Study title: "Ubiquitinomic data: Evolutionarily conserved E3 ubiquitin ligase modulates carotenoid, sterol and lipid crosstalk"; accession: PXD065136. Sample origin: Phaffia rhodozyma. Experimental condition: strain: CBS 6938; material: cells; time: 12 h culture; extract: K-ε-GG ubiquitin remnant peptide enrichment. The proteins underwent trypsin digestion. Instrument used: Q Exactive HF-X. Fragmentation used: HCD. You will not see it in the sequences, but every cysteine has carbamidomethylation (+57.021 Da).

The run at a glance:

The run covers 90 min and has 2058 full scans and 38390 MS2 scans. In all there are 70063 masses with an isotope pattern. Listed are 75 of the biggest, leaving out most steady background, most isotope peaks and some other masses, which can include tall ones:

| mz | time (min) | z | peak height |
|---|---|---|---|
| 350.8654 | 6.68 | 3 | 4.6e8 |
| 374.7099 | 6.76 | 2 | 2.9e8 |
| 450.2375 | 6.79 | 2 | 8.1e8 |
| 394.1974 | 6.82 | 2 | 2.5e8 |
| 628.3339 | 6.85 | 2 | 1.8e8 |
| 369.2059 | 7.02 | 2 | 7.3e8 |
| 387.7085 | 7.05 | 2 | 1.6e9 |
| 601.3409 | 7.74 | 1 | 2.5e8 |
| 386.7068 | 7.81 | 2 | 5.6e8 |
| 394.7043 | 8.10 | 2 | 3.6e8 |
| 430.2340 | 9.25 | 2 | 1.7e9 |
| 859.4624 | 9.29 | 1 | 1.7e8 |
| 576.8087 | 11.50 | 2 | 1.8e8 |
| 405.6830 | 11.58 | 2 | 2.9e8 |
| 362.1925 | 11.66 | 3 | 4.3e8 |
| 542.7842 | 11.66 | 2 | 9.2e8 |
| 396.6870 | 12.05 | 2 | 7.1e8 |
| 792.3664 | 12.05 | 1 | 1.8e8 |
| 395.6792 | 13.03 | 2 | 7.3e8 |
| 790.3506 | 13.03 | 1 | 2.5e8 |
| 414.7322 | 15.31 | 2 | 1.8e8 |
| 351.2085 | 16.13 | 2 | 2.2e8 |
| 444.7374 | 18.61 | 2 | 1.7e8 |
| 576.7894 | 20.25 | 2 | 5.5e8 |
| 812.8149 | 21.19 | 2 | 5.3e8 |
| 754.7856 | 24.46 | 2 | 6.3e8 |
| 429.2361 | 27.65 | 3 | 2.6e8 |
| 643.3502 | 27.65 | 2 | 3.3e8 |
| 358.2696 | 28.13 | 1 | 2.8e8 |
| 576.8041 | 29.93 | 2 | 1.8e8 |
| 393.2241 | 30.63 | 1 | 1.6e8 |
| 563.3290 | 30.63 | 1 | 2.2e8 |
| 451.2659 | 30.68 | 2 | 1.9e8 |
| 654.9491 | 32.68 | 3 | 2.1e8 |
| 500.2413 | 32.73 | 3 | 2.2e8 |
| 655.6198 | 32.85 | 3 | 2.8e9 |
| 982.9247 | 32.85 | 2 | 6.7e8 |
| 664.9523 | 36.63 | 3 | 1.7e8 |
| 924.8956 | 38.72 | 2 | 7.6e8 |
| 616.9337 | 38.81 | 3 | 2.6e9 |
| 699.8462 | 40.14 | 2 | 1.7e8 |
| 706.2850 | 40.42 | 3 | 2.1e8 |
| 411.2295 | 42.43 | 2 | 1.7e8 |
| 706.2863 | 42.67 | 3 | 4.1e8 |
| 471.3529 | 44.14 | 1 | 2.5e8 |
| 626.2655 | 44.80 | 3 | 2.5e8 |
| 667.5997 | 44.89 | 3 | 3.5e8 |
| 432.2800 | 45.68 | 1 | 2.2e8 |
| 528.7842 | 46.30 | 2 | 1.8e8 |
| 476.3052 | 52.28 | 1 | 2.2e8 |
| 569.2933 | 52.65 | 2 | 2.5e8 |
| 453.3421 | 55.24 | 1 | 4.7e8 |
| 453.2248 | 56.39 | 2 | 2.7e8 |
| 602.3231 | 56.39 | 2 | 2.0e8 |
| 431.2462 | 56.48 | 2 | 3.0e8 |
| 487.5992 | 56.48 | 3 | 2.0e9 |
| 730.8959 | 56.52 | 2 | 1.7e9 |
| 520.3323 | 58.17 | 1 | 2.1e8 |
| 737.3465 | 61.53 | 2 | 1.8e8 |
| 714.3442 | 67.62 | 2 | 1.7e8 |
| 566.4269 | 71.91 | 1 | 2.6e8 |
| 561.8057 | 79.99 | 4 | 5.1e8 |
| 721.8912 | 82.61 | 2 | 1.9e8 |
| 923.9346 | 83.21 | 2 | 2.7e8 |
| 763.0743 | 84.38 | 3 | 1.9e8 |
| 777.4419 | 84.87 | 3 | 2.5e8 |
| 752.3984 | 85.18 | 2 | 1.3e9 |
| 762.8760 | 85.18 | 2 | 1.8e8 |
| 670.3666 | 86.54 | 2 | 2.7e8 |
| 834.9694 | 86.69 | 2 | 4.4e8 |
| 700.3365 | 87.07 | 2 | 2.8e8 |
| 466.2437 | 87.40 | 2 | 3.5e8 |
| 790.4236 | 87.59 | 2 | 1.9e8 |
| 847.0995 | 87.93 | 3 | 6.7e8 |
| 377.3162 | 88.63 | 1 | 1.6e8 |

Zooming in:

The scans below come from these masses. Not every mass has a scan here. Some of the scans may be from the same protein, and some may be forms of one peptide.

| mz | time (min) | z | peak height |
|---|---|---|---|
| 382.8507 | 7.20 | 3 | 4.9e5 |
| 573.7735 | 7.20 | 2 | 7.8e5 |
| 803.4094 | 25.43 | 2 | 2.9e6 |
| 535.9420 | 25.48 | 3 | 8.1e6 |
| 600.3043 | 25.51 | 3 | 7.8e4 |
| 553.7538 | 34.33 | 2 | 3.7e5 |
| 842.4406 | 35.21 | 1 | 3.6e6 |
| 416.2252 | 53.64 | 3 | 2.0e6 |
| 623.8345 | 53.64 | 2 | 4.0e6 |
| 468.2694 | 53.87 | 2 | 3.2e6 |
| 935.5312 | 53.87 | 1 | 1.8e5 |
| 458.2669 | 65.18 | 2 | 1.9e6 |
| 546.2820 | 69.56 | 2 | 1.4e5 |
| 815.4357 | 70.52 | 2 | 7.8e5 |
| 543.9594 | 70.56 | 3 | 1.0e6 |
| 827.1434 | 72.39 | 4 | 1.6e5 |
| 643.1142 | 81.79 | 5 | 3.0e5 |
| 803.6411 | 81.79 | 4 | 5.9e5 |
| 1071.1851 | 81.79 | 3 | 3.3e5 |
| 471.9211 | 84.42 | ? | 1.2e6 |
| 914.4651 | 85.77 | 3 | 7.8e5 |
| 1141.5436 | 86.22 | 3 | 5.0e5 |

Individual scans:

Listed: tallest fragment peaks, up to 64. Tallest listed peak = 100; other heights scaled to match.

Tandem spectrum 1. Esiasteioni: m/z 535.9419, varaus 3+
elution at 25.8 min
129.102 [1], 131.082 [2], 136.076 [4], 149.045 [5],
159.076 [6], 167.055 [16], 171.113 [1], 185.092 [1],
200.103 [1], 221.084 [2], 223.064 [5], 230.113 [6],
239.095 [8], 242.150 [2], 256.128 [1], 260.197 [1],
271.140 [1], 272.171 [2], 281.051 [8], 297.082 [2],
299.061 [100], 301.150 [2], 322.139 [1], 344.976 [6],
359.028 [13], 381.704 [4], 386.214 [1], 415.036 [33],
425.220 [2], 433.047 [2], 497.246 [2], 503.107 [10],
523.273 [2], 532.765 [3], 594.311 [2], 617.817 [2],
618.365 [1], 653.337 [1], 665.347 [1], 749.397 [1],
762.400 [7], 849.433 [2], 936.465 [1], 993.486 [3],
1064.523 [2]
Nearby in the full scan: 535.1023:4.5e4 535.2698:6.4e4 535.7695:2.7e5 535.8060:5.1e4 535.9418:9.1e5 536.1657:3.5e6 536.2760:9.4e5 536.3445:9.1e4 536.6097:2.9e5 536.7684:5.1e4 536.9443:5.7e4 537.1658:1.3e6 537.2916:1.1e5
Interpretation: TGAAAGLAGSSPAAHNPR, 0.99
Source protein: Uncharacterized protein (A0A0F7SK47, Phaffia rhodozyma)
Fragment ions: 762.400 -> y(7); 159.076 -> b(2); 230.113 -> b(3); 381.704 -> y(7)++; 993.486 -> y(10); 532.765 -> y(11)++; 497.246 -> y(10)++; 131.082 -> a(2); 617.817 -> y(13)++; 1064.523 -> y(11); 849.433 -> y(8); 301.150 -> b(4); 523.273 -> y(4); 272.171 -> y(2); 425.220 -> y(8)++; 594.311 -> y(5); 653.337 -> y(14)++; 936.465 -> y(9); 386.214 -> y(3); 665.347 -> y(6)

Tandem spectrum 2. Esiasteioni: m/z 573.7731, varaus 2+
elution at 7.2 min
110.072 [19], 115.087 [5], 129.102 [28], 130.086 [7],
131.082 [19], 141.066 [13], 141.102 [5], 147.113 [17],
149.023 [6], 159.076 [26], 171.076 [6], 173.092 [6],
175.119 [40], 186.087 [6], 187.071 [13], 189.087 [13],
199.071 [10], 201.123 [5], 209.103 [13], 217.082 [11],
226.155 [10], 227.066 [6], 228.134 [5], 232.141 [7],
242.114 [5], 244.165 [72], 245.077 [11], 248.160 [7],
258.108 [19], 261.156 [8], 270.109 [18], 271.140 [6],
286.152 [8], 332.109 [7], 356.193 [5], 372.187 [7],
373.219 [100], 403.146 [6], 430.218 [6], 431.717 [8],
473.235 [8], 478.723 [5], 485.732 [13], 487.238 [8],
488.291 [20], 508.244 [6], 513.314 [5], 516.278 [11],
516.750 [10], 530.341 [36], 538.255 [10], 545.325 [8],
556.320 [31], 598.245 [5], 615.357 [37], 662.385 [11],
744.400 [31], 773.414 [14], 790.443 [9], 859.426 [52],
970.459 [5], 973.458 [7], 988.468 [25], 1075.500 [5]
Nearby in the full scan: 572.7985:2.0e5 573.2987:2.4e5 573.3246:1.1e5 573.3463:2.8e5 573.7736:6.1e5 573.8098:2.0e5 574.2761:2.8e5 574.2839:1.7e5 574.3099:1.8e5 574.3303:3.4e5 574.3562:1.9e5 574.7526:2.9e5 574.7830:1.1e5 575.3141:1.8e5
Interpretation: ASEDEK[GG]PTR, 0.99
Source protein: Uncharacterized protein (A0A0F7SK47, Phaffia rhodozyma)
Fragment ions: 373.219 -> y(3); 859.426 -> y(6); 175.119 -> y(1); 615.357 -> y(4); 744.400 -> y(5); 159.076 -> b(2); 988.468 -> y(7); 131.082 -> a(2); 270.109 -> b(3)-H2O; 141.066 -> b(2)-H2O; 485.732 -> y(7)-H2O++; 189.087 -> internal-SE-CO; 245.077 -> internal-ED; 217.082 -> internal-SE; 538.255 -> y(8)++; 199.071 -> internal-SE-H2O; 332.109 -> internal-SED; 372.187 -> internal-EK[GG]; 430.218 -> y(6)++; 227.066 -> internal-ED-H2O; 403.146 -> b(4); 1075.500 -> y(8); 970.459 -> y(7)-H2O; 356.193 -> y(3)-NH3

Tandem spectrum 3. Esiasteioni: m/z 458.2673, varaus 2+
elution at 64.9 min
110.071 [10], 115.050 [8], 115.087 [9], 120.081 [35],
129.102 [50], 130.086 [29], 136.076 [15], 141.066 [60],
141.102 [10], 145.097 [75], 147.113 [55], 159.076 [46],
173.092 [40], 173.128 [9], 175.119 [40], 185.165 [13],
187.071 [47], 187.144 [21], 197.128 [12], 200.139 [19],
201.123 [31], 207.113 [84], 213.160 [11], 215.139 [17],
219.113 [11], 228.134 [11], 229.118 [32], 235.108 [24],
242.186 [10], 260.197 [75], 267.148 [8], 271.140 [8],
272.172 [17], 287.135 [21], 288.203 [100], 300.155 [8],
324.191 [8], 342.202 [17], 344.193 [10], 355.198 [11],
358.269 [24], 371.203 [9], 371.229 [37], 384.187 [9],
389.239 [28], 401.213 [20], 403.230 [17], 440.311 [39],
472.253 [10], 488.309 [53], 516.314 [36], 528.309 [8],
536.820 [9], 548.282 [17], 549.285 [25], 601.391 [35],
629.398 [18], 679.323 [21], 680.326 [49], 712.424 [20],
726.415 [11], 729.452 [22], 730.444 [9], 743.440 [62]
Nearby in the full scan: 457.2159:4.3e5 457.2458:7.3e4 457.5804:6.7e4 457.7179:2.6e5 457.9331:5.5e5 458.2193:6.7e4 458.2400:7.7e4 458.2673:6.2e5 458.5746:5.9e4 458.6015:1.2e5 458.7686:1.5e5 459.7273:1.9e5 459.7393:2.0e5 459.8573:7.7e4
Interpretation: TANILDLR, 0.99
Source protein: Uncharacterized conserved protein (A0A0F7SLR1, Phaffia rhodozyma)
Fragment ions: 288.203 -> y(2); 145.097 -> a(2); 743.440 -> y(6); 173.092 -> b(2); 175.119 -> y(1); 516.314 -> y(4); 287.135 -> b(3); 629.398 -> y(5); 403.230 -> y(3); 342.202 -> internal-ILD; 726.415 -> y(6)-NH3

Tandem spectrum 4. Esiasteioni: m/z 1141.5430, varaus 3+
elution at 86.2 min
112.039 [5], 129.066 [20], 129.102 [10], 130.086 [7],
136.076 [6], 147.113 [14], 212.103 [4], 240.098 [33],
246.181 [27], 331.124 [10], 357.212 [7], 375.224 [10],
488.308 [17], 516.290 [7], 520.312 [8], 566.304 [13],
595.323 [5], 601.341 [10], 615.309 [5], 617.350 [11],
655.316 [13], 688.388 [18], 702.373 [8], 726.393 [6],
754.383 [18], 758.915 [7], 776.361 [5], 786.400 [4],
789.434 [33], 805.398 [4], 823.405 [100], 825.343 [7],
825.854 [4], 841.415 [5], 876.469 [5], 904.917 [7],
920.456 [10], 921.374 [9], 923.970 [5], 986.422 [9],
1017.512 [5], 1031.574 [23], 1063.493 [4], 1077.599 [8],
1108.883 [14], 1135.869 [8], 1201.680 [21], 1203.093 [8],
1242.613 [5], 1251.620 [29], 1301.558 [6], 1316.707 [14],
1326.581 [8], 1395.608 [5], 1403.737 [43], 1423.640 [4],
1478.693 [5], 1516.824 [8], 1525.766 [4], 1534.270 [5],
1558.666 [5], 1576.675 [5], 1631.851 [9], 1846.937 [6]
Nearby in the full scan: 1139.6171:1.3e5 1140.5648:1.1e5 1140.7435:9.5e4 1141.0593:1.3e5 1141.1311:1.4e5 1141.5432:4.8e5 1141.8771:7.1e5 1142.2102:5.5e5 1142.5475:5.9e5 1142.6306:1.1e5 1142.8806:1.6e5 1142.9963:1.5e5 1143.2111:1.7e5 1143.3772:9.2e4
Interpretation: none found

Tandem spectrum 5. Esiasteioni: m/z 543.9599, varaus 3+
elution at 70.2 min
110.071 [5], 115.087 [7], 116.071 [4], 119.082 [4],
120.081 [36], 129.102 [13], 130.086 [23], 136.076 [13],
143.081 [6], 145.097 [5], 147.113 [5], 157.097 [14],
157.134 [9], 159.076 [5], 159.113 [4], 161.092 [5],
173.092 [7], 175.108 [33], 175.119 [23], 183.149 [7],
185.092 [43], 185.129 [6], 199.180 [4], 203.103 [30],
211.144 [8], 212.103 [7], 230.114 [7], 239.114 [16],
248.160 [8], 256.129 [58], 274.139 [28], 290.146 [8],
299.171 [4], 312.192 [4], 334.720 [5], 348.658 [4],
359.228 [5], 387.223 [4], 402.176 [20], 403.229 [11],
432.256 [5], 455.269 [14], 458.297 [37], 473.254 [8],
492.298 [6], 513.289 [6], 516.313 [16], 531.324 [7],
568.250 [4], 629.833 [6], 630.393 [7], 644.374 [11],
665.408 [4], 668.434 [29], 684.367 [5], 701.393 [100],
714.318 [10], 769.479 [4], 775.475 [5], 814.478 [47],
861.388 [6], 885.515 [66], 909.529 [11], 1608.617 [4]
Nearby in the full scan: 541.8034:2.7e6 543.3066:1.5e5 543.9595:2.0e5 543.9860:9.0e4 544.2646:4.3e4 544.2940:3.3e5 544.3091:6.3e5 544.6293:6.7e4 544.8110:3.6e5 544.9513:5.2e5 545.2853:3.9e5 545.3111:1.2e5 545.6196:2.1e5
Interpretation: THYPSQFTPLPLTK, 0.99
Source protein: N-methyltransferase (A0A0F7SGA3, Phaffia rhodozyma)
Fragment ions: 458.297 -> y(4); 120.081 -> immonium F; 668.434 -> y(6); 130.086 -> y(1)-NH3; 402.176 -> b(3); 239.114 -> b(2); 129.102 -> y(1)-H2O; 136.076 -> immonium Y; 714.318 -> b(6); 248.160 -> y(2); 861.388 -> b(7); 334.720 -> y(6)++; 110.071 -> immonium H; 147.113 -> y(1); 769.479 -> y(7); 312.192 -> internal-TPL; 568.250 -> b(5)-H2O; 116.071 -> y(2)-NH3++; 348.658 -> b(6)-H2O++
Apparently also in the isolation window: TTALGQLIDR [z=2] - 175.119 -> y(1); 203.103 -> b(2); 274.139 -> b(3); 290.146 -> y(2); 387.223 -> b(4); 403.229 -> y(3); 516.313 -> y(4); 644.374 -> y(5); 701.393 -> y(6); 814.478 -> y(7); 885.515 -> y(8)

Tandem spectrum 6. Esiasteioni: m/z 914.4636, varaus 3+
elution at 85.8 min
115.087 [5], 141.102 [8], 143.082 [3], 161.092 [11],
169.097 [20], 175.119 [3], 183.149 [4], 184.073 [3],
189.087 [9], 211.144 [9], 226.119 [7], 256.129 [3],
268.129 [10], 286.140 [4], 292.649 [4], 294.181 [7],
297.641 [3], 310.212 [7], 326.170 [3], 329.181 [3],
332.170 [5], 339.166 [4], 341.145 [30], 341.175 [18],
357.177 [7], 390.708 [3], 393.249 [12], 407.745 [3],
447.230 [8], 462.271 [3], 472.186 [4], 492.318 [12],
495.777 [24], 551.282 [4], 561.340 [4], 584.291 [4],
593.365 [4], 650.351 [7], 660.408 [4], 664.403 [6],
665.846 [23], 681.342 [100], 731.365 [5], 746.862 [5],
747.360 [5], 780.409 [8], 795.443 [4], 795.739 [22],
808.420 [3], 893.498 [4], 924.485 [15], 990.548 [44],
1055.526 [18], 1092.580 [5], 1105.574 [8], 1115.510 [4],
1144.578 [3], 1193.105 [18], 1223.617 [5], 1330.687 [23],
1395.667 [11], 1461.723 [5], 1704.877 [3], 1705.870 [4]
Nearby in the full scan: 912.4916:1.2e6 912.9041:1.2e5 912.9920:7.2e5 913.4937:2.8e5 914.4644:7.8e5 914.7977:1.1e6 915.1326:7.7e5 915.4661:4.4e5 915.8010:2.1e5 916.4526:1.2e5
Interpretation: TSPAPPVVVTAMEMPQDPLVPHGSGAR, 0.99
Source protein: Serine/threonine-protein phosphatase 2A 56 kDa regulatory subunit (A0A0F7SJ33, Phaffia rhodozyma)
Fragment ions: 681.342 -> y(7); 990.548 -> y(10); 341.145 -> internal-PQD; 495.777 -> y(10)++; 665.846 -> y(13)++; 1330.687 -> y(13); 169.097 -> internal-PA; 341.175 -> y(7)++; 1193.105 -> y(23)++; 393.249 -> internal-PPVV; 492.318 -> internal-PPVVV; 161.092 -> a(2); 268.129 -> b(3)-H2O; 189.087 -> b(2); 211.144 -> internal-PL; 780.409 -> y(8); 447.230 -> y(5); 1105.574 -> y(11); 141.102 -> internal-PA-CO; 650.351 -> b(7); 294.181 -> internal-PPV; 357.177 -> b(4); 226.119 -> internal-PQ; 310.212 -> internal-PLV; 731.365 -> y(14)++; 1461.723 -> y(14); 332.170 -> y(7)-H2O++; 286.140 -> b(3); 561.340 -> internal-PAPPVV; 183.149 -> internal-PL-CO; 593.365 -> internal-PPVVVT; 551.282 -> b(6); 584.291 -> y(6); 893.498 -> y(9); 339.166 -> b(4)-H2O; 292.649 -> y(6)++; 472.186 -> internal-MPQD; 462.271 -> internal-PAPPV; 175.119 -> y(1); 329.181 -> a(4); 390.708 -> y(8)++; 326.170 -> internal-DPL; 256.129 -> internal-SPA; 1144.578 -> y(22)++

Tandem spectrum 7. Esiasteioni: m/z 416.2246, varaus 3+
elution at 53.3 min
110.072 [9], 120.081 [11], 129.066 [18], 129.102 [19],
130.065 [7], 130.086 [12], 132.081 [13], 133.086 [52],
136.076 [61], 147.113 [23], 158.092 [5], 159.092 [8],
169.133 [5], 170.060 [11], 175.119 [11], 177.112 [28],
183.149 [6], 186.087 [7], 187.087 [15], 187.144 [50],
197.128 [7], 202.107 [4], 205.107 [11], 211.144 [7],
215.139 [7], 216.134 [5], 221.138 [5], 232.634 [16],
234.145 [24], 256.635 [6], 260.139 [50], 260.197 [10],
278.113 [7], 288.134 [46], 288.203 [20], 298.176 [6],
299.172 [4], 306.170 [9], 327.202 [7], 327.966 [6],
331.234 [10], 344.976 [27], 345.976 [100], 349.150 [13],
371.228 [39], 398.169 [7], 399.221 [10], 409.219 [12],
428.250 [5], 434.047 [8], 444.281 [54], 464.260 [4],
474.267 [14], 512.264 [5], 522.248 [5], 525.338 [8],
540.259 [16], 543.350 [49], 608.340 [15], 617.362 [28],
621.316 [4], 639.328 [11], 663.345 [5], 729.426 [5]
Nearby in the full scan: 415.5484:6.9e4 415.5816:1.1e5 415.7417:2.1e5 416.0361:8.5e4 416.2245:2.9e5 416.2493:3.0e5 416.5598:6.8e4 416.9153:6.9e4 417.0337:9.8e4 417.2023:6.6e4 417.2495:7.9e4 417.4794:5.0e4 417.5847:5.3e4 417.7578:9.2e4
Interpretation: TIHGMVYNALK, 0.99
Source protein: Serine/threonine-protein phosphatase 2A 56 kDa regulatory subunit (A0A0F7SJ33, Phaffia rhodozyma)
Fragment ions: 136.076 -> immonium Y; 187.144 -> a(2); 147.113 -> y(1); 129.102 -> y(1)-H2O; 540.259 -> b(5); 608.340 -> y(5); 349.150 -> internal-YNA; 409.219 -> b(4); 130.086 -> y(1)-NH3; 639.328 -> b(6); 331.234 -> y(3); 260.197 -> y(2); 110.072 -> immonium H; 215.139 -> b(2); 197.128 -> b(2)-H2O; 512.264 -> a(5); 428.250 -> y(4)-NH3; 522.248 -> b(5)-H2O; 299.172 -> internal-NAL; 621.316 -> b(6)-H2O

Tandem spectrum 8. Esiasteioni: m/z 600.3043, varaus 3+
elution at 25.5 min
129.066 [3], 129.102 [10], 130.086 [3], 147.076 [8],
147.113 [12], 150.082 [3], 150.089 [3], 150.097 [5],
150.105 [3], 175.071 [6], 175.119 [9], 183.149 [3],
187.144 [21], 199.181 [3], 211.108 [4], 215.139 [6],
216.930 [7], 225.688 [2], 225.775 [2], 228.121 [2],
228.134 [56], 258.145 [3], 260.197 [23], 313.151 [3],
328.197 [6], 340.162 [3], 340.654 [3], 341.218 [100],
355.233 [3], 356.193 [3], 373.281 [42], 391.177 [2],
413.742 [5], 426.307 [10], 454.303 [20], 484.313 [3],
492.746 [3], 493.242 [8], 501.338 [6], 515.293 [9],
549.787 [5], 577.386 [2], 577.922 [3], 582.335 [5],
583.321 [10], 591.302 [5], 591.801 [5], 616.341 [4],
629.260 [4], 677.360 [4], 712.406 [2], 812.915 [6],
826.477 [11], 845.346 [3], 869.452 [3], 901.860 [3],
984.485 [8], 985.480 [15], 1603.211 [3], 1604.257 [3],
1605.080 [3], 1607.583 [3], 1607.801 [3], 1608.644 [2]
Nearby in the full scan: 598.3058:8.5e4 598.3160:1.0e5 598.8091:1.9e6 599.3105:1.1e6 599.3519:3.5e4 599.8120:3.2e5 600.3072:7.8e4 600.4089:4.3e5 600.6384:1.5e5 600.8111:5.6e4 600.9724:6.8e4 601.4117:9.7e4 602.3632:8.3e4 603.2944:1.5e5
Interpretation: SSPSSPNQSTPLTPDRK, 0.90
Source protein: Serine/threonine-protein phosphatase 2A 56 kDa regulatory subunit (A0A0F7SJ33, Phaffia rhodozyma)
Fragment ions: 147.113 -> y(1); 826.477 -> y(7); 129.102 -> y(1)-H2O; 515.293 -> y(4); 147.076 -> a(2); 812.915 -> y(15)++; 175.071 -> b(2); 413.742 -> y(7)++; 616.341 -> y(5); 677.360 -> y(12)++; 130.086 -> y(1)-NH3; 1607.801 -> y(15)-NH3; 712.406 -> y(6)-NH3

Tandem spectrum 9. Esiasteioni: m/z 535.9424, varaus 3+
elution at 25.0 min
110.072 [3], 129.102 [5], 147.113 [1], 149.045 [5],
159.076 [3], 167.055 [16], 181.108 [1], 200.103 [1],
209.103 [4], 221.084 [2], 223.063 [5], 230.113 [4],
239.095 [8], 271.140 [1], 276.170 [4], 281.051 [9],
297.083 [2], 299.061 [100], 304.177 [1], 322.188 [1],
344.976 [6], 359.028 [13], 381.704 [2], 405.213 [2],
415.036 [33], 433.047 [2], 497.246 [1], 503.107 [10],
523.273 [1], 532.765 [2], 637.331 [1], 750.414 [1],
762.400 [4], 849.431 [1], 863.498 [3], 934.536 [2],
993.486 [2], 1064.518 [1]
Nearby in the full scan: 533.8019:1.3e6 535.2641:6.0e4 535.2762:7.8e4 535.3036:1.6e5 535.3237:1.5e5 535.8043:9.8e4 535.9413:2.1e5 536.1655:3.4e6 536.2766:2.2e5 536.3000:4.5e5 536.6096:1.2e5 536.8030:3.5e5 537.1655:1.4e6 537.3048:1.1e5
Same precursor as scan 1. Shared peaks include that scan's y(4), y(7), y(7)++, y(8), y(10), y(10)++, y(11) and y(11)++.
Interpretation: TGAAAGLAGSSPAAHNPR, 0.90
Source protein: Uncharacterized protein (A0A0F7SK47, Phaffia rhodozyma)
Fragment ions: 230.113 -> b(3); 762.400 -> y(7); 110.072 -> immonium H; 159.076 -> b(2); 381.704 -> y(7)++; 532.765 -> y(11)++; 993.486 -> y(10); 523.273 -> y(4); 497.246 -> y(10)++; 849.431 -> y(8); 1064.518 -> y(11)
Apparently also in the isolation window: HALIYAGAQK [z=2] - 147.113 -> y(1); 209.103 -> b(2); 322.188 -> b(3); 637.331 -> y(6); 750.414 -> y(7); 863.498 -> y(8); 934.536 -> y(9)

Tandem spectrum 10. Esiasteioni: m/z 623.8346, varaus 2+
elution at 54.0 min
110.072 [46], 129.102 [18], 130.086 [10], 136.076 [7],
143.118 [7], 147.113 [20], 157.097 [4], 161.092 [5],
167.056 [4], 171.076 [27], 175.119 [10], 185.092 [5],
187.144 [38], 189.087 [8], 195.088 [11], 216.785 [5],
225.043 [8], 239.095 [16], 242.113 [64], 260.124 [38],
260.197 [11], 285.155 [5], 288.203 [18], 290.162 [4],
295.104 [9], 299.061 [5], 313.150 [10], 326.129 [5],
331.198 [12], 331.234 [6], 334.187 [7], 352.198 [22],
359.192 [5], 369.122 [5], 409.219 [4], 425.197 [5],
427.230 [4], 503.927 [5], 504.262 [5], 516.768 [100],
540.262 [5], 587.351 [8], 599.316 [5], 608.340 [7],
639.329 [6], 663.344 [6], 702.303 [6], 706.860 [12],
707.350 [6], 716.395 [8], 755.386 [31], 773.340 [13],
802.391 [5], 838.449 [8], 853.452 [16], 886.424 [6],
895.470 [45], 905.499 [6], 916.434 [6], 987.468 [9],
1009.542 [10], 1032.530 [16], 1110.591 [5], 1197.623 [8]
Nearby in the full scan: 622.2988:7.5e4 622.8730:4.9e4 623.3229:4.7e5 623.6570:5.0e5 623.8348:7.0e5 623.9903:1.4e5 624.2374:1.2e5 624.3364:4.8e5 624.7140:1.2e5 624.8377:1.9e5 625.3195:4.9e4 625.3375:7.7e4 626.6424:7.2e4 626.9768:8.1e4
The same neutral mass as scan 7, in a different charge state. Recurring here: scan 7's b(4), b(5), b(6), y(1), y(2), y(3) and y(5).
Interpretation: TIHGMVYNALK, 0.99
Source protein: Serine/threonine-protein phosphatase 2A 56 kDa regulatory subunit (A0A0F7SJ33, Phaffia rhodozyma)
Fragment ions: 516.768 -> y(9)++; 110.072 -> immonium H; 895.470 -> y(8); 187.144 -> a(2); 352.198 -> b(3); 147.113 -> y(1); 129.102 -> y(1)-H2O; 1032.530 -> y(9); 260.197 -> y(2); 195.088 -> internal-HG; 130.086 -> y(1)-NH3; 987.468 -> b(9); 838.449 -> y(7); 334.187 -> b(3)-H2O; 136.076 -> immonium Y; 608.340 -> y(5); 639.329 -> b(6); 331.234 -> y(3); 916.434 -> b(8); 802.391 -> b(7); 425.197 -> internal-HGMV; 540.262 -> b(5); 326.129 -> internal-HGM; 409.219 -> b(4)

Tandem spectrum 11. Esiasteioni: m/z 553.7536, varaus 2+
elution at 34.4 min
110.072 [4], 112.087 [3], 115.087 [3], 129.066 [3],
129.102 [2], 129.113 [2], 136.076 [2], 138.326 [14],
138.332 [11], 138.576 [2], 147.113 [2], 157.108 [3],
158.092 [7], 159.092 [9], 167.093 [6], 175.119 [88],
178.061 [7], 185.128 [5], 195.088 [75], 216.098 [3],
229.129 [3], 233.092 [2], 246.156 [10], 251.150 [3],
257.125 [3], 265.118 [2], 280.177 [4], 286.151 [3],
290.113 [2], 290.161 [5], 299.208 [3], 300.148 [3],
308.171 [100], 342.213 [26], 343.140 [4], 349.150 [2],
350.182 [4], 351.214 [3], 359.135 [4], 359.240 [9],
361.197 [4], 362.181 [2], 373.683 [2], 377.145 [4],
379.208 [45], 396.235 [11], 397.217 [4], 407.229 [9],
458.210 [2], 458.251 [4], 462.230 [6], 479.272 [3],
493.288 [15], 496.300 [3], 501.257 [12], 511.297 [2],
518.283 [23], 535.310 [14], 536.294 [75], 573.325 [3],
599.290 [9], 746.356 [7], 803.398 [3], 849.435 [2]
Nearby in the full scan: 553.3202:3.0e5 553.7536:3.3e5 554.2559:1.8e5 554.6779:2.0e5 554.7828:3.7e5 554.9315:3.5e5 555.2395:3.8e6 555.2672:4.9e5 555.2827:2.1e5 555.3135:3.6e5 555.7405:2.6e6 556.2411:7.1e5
Interpretation: SSWFHSAER, 0.98
Source protein: Serine/threonine-protein phosphatase 2A 56 kDa regulatory subunit (A0A0F7SJ33, Phaffia rhodozyma)
Fragment ions: 175.119 -> y(1); 159.092 -> immonium W; 599.290 -> y(5); 746.356 -> y(6); 158.092 -> y(1)-NH3; 462.230 -> y(4); 343.140 -> b(3)-H2O; 110.072 -> immonium H; 300.148 -> y(5)++; 286.151 -> y(2)-H2O; 112.087 -> immonium R-NH3; 157.108 -> y(1)-H2O; 129.113 -> immonium R; 373.683 -> y(6)++; 458.210 -> y(7)-NH3++

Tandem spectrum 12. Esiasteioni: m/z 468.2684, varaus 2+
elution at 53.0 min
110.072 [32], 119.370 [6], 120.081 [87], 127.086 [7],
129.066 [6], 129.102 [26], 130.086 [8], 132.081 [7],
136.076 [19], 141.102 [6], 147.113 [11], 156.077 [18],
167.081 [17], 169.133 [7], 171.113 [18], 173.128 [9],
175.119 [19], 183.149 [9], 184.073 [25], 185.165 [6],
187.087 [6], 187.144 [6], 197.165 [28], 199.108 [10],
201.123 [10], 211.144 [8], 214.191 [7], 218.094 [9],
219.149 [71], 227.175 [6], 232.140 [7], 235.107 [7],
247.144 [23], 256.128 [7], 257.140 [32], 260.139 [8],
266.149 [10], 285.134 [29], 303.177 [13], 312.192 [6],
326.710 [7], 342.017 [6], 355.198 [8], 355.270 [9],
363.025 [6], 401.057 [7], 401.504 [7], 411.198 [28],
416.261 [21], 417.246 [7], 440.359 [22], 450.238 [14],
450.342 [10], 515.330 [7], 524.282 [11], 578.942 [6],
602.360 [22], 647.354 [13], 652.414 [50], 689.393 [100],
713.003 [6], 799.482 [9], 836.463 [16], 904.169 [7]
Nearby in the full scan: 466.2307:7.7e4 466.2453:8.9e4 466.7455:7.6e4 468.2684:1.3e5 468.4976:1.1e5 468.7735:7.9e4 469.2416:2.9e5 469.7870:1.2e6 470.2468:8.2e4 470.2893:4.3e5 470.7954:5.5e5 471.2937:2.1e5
Interpretation: VFSSVLAGR, 0.99
Source protein: Uncharacterized conserved protein (A0A0F7SLR1, Phaffia rhodozyma)
Fragment ions: 689.393 -> y(7); 120.081 -> immonium F; 219.149 -> a(2); 247.144 -> b(2); 602.360 -> y(6); 416.261 -> y(4); 175.119 -> y(1); 836.463 -> y(8); 303.177 -> y(3); 232.140 -> y(2); 515.330 -> y(5)

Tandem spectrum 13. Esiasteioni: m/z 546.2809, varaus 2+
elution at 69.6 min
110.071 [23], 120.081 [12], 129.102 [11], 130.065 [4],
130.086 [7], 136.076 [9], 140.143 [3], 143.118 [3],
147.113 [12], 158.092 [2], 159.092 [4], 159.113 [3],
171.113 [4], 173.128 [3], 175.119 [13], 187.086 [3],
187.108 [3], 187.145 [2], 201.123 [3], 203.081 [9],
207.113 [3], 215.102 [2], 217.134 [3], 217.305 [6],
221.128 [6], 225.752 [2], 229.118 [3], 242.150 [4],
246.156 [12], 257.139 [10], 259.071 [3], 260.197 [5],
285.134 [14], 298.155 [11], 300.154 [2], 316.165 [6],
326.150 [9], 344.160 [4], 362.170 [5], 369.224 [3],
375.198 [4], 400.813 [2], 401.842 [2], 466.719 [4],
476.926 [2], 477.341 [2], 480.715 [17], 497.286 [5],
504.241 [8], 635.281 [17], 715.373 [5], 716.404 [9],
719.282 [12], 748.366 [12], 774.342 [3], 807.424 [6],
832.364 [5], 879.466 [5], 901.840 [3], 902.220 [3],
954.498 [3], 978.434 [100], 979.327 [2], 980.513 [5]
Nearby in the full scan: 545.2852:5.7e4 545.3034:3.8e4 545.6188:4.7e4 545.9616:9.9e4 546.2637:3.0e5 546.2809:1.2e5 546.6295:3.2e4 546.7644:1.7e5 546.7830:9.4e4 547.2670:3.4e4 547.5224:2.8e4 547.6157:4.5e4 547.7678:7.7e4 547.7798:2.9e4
Interpretation: HFSMTDIIK, 0.99
Source protein: Uncharacterized conserved protein (A0A0F7SLR1, Phaffia rhodozyma)
Fragment ions: 110.071 -> immonium H; 285.134 -> b(2); 719.282 -> b(6); 120.081 -> immonium F; 147.113 -> y(1); 129.102 -> y(1)-H2O; 257.139 -> a(2); 130.086 -> y(1)-NH3; 807.424 -> y(7); 832.364 -> b(7); 260.197 -> y(2); 954.498 -> y(8)

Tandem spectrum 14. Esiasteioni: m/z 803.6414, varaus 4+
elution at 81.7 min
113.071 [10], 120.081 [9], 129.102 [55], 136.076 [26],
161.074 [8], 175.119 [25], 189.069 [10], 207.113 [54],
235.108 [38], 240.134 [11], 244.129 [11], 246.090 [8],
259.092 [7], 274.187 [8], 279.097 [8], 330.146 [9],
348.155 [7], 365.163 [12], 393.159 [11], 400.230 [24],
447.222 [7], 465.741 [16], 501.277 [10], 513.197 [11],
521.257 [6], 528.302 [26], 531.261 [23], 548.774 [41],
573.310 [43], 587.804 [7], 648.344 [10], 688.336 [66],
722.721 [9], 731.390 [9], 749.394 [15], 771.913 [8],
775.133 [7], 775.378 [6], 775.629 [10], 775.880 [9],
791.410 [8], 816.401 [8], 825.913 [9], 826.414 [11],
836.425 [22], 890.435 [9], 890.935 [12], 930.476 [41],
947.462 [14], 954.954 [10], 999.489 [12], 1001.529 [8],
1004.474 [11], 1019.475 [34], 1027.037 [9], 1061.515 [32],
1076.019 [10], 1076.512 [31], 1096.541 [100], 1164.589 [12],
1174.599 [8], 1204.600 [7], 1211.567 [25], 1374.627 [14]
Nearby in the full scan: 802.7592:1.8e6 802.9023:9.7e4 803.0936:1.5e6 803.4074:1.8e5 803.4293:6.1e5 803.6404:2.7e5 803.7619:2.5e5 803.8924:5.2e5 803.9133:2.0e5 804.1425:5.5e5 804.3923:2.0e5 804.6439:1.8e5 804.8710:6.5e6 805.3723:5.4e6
Interpretation: GMGFKPISEEKPSYVEEEIMK[GG]DGNQVR, 0.99
Source protein: MHYT (A0A0F7SWQ5, Phaffia rhodozyma)
Fragment ions: 688.336 -> y(6); 573.310 -> y(5); 930.476 -> y(7); 1019.475 -> b(18)++; 1061.515 -> y(8); 1076.512 -> b(10); 136.076 -> immonium Y; 175.119 -> y(1); 531.261 -> y(8)++; 465.741 -> y(7)++; 947.462 -> b(9); 365.163 -> a(4); 890.935 -> b(16)++ isotope; 1004.474 -> y(16)++; 826.414 -> b(15)++ isotope; 393.159 -> b(4); 189.069 -> b(2); 954.954 -> b(17)++; 1076.019 -> b(19)++; 731.390 -> b(7); 825.913 -> b(15)++; 890.435 -> b(16)++; 330.146 -> internal-PSY-H2O; 120.081 -> immonium F; 161.074 -> a(2); 246.090 -> b(3); 1174.599 -> y(9); 274.187 -> y(2); 348.155 -> internal-PSY; 1204.600 -> b(11); 259.092 -> internal-EE; 587.804 -> y(9)++; 447.222 -> internal-PSYV; 521.257 -> b(5)

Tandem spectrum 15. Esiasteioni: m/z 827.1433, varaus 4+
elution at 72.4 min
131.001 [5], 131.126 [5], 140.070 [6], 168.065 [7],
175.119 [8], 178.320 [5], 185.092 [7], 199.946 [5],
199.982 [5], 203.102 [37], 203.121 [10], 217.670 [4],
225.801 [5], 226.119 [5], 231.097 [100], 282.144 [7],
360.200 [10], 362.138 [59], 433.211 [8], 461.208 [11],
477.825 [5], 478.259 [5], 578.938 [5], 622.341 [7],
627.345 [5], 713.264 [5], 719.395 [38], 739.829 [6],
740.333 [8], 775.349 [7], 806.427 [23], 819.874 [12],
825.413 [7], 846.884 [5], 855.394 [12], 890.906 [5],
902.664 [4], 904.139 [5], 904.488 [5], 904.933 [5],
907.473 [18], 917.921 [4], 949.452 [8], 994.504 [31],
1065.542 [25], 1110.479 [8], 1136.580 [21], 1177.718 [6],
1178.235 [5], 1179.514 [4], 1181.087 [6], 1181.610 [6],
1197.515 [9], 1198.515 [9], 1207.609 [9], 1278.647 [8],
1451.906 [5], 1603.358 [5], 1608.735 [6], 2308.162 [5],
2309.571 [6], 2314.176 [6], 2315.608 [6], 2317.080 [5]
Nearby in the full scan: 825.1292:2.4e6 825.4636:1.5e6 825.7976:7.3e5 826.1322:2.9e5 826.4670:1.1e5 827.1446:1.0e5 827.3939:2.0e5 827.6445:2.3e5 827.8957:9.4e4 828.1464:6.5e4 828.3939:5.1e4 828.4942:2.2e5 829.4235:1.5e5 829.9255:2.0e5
Interpretation: TEMVPQGEHEDFGLSPTTAAAAASTSPGGPHVR, 0.90
Source protein: Serine/threonine-protein phosphatase 2A 56 kDa regulatory subunit (A0A0F7SJ33, Phaffia rhodozyma)
Fragment ions: 231.097 -> b(2); 362.138 -> b(3); 719.395 -> y(7); 203.102 -> a(2); 994.504 -> y(10); 1065.542 -> y(11); 806.427 -> y(8); 1136.580 -> y(12); 907.473 -> y(9); 461.208 -> b(4); 360.200 -> y(7)++; 1207.609 -> y(13); 433.211 -> a(4); 1278.647 -> y(14); 175.119 -> y(1); 185.092 -> internal-SP; 622.341 -> y(6); 226.119 -> internal-PQ

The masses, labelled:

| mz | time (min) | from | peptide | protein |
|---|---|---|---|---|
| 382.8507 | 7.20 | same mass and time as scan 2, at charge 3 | ASEDEK[GG]PTR | Uncharacterized protein (A0A0F7SK47) |
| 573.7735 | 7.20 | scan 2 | ASEDEK[GG]PTR | Uncharacterized protein (A0A0F7SK47) |
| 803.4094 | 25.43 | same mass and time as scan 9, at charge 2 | TGAAAGLAGSSPAAHNPR | Uncharacterized protein (A0A0F7SK47) |
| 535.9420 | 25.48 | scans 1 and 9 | TGAAAGLAGSSPAAHNPR | Uncharacterized protein (A0A0F7SK47) |
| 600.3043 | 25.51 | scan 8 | SSPSSPNQSTPLTPDRK | Serine/threonine-protein phosphatase 2A 56 kDa regulatory subunit (A0A0F7SJ33) |
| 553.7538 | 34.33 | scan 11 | SSWFHSAER | Serine/threonine-protein phosphatase 2A 56 kDa regulatory subunit (A0A0F7SJ33) |
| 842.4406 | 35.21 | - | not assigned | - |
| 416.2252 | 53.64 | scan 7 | TIHGMVYNALK | Serine/threonine-protein phosphatase 2A 56 kDa regulatory subunit (A0A0F7SJ33) |
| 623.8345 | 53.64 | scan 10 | TIHGMVYNALK | Serine/threonine-protein phosphatase 2A 56 kDa regulatory subunit (A0A0F7SJ33) |
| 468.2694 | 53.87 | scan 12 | VFSSVLAGR | Uncharacterized conserved protein (A0A0F7SLR1) |
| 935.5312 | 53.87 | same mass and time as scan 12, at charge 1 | VFSSVLAGR | Uncharacterized conserved protein (A0A0F7SLR1) |
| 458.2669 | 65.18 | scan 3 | TANILDLR | Uncharacterized conserved protein (A0A0F7SLR1) |
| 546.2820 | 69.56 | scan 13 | HFSMTDIIK | Uncharacterized conserved protein (A0A0F7SLR1) |
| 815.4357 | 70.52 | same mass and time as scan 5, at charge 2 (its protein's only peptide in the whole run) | THYPSQFTPLPLTK | N-methyltransferase (A0A0F7SGA3) (rests on one peptide) |
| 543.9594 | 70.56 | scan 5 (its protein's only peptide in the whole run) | THYPSQFTPLPLTK | N-methyltransferase (A0A0F7SGA3) (rests on one peptide) |
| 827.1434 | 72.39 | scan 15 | TEMVPQGEHEDFGLSPTTAAAAASTSPGGPHVR | Serine/threonine-protein phosphatase 2A 56 kDa regulatory subunit (A0A0F7SJ33) |
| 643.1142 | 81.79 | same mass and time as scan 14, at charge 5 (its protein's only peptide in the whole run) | GMGFKPISEEKPSYVEEEIMK[GG]DGNQVR | MHYT (A0A0F7SWQ5) (rests on one peptide) |
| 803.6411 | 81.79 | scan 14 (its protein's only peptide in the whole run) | GMGFKPISEEKPSYVEEEIMK[GG]DGNQVR | MHYT (A0A0F7SWQ5) (rests on one peptide) |
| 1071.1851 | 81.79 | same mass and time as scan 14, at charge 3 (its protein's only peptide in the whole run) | GMGFKPISEEKPSYVEEEIMK[GG]DGNQVR | MHYT (A0A0F7SWQ5) (rests on one peptide) |
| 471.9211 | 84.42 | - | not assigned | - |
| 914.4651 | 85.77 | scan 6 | TSPAPPVVVTAMEMPQDPLVPHGSGAR | Serine/threonine-protein phosphatase 2A 56 kDa regulatory subunit (A0A0F7SJ33) |
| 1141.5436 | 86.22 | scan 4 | not assigned | - |

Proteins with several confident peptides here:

- Scans 1, 2 and 9: 2 peptides of Uncharacterized protein (A0A0F7SK47, Phaffia rhodozyma). These scans cover residues 33-59 of its 127 residues.
- Scans 3, 12 and 13: 3 peptides of Uncharacterized conserved protein (A0A0F7SLR1, Phaffia rhodozyma). These scans cover residues 216-224, 385-392 and 640-648 of its 786 residues.
- Scans 6, 7, 8, 10, 11 and 15: 5 peptides of Serine/threonine-protein phosphatase 2A 56 kDa regulatory subunit (A0A0F7SJ33, Phaffia rhodozyma). These scans cover residues 77-93, 103-129, 173-181, 544-554 and 666-698 of its 733 residues.